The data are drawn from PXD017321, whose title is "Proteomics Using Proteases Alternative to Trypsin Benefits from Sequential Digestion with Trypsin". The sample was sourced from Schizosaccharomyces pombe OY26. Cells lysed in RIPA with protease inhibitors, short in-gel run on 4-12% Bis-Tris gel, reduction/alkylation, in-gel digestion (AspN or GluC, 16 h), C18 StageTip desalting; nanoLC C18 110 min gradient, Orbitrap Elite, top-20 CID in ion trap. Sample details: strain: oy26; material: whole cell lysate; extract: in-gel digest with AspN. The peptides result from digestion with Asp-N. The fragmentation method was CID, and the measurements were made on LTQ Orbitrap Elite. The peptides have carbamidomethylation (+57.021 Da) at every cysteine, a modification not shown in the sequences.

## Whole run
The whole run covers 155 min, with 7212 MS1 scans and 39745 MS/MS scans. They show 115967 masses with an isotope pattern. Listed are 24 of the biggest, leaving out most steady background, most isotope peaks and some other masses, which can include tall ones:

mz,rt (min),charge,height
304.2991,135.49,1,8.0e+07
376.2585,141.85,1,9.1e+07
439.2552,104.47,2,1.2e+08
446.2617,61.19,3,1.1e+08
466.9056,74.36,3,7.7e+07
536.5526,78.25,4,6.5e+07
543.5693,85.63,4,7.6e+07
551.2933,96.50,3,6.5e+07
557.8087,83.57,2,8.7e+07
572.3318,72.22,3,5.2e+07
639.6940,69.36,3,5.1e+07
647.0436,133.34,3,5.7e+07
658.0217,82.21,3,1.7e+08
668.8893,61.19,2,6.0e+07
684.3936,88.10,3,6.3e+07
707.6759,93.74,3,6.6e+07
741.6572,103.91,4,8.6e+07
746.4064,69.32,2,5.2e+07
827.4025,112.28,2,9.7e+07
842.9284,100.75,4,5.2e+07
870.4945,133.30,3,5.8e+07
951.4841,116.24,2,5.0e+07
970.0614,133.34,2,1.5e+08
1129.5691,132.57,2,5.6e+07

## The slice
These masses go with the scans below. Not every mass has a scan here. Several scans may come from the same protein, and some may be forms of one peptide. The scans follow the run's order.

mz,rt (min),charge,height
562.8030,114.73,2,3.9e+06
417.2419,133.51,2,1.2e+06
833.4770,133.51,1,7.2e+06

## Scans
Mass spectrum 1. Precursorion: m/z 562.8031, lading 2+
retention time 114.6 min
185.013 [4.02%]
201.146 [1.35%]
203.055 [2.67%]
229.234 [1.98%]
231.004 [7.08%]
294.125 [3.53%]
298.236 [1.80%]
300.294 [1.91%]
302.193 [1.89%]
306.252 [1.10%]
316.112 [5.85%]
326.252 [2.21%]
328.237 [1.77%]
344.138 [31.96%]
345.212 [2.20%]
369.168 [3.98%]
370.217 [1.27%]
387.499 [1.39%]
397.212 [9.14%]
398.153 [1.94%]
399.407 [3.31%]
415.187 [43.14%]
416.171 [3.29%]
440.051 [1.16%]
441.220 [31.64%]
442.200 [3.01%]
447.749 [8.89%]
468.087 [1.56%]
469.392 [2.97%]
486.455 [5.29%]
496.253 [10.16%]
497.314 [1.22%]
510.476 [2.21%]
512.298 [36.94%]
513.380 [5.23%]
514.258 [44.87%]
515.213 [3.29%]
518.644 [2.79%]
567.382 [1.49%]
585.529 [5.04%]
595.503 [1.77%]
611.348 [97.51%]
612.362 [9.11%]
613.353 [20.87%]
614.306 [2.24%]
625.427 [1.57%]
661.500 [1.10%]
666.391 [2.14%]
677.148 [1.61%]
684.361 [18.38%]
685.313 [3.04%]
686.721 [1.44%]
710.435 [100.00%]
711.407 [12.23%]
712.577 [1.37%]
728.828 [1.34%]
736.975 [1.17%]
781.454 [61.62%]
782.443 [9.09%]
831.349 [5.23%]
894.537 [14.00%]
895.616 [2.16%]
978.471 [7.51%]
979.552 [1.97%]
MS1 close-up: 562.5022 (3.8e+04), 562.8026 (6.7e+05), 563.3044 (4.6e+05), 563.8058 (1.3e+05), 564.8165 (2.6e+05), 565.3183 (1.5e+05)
Assignments:
b_3: 344.138
b_4: 415.187
b_5-H2O: 496.253
y_4: 512.298
b_5: 514.258
y_5: 611.348
b_7: 684.361
y_6: 710.435
y_7: 781.454
y_8: 894.537
b_9: 978.471
Ranking: {"DDLAVVAFFK": "confident"}

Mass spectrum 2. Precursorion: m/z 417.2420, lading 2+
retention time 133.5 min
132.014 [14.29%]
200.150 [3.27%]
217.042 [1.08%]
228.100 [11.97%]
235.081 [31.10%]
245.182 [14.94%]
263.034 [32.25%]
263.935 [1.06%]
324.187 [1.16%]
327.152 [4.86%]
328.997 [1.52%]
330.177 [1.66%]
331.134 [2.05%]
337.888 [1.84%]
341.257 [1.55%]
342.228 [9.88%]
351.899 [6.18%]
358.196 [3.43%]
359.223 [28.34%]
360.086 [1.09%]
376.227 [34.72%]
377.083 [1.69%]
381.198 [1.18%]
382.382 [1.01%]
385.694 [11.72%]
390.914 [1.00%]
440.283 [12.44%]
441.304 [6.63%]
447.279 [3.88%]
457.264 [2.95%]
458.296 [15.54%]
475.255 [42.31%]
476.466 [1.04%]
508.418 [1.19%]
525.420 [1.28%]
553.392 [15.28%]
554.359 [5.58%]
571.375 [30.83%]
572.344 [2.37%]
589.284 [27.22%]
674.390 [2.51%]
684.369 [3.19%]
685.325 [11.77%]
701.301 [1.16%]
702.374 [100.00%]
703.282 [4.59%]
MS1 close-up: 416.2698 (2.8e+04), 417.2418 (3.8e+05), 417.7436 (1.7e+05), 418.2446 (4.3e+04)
Assignments:
y_2: 245.182
y_3: 359.223
y_4-H2O: 440.283
y_4: 458.296
b_4: 475.255
y_5-NH3: 554.359
y_5: 571.375
b_5: 589.284
b_6-H2O: 684.369
b_6-NH3: 685.325
b_6: 702.374
Ranking: {"DFLVNLI": "confident"}

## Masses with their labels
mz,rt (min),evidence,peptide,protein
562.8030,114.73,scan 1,DDLAVVAFFK,SPAC1F5.02
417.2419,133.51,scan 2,DFLVNLI,eft201
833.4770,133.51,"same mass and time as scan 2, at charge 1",DFLVNLI,eft201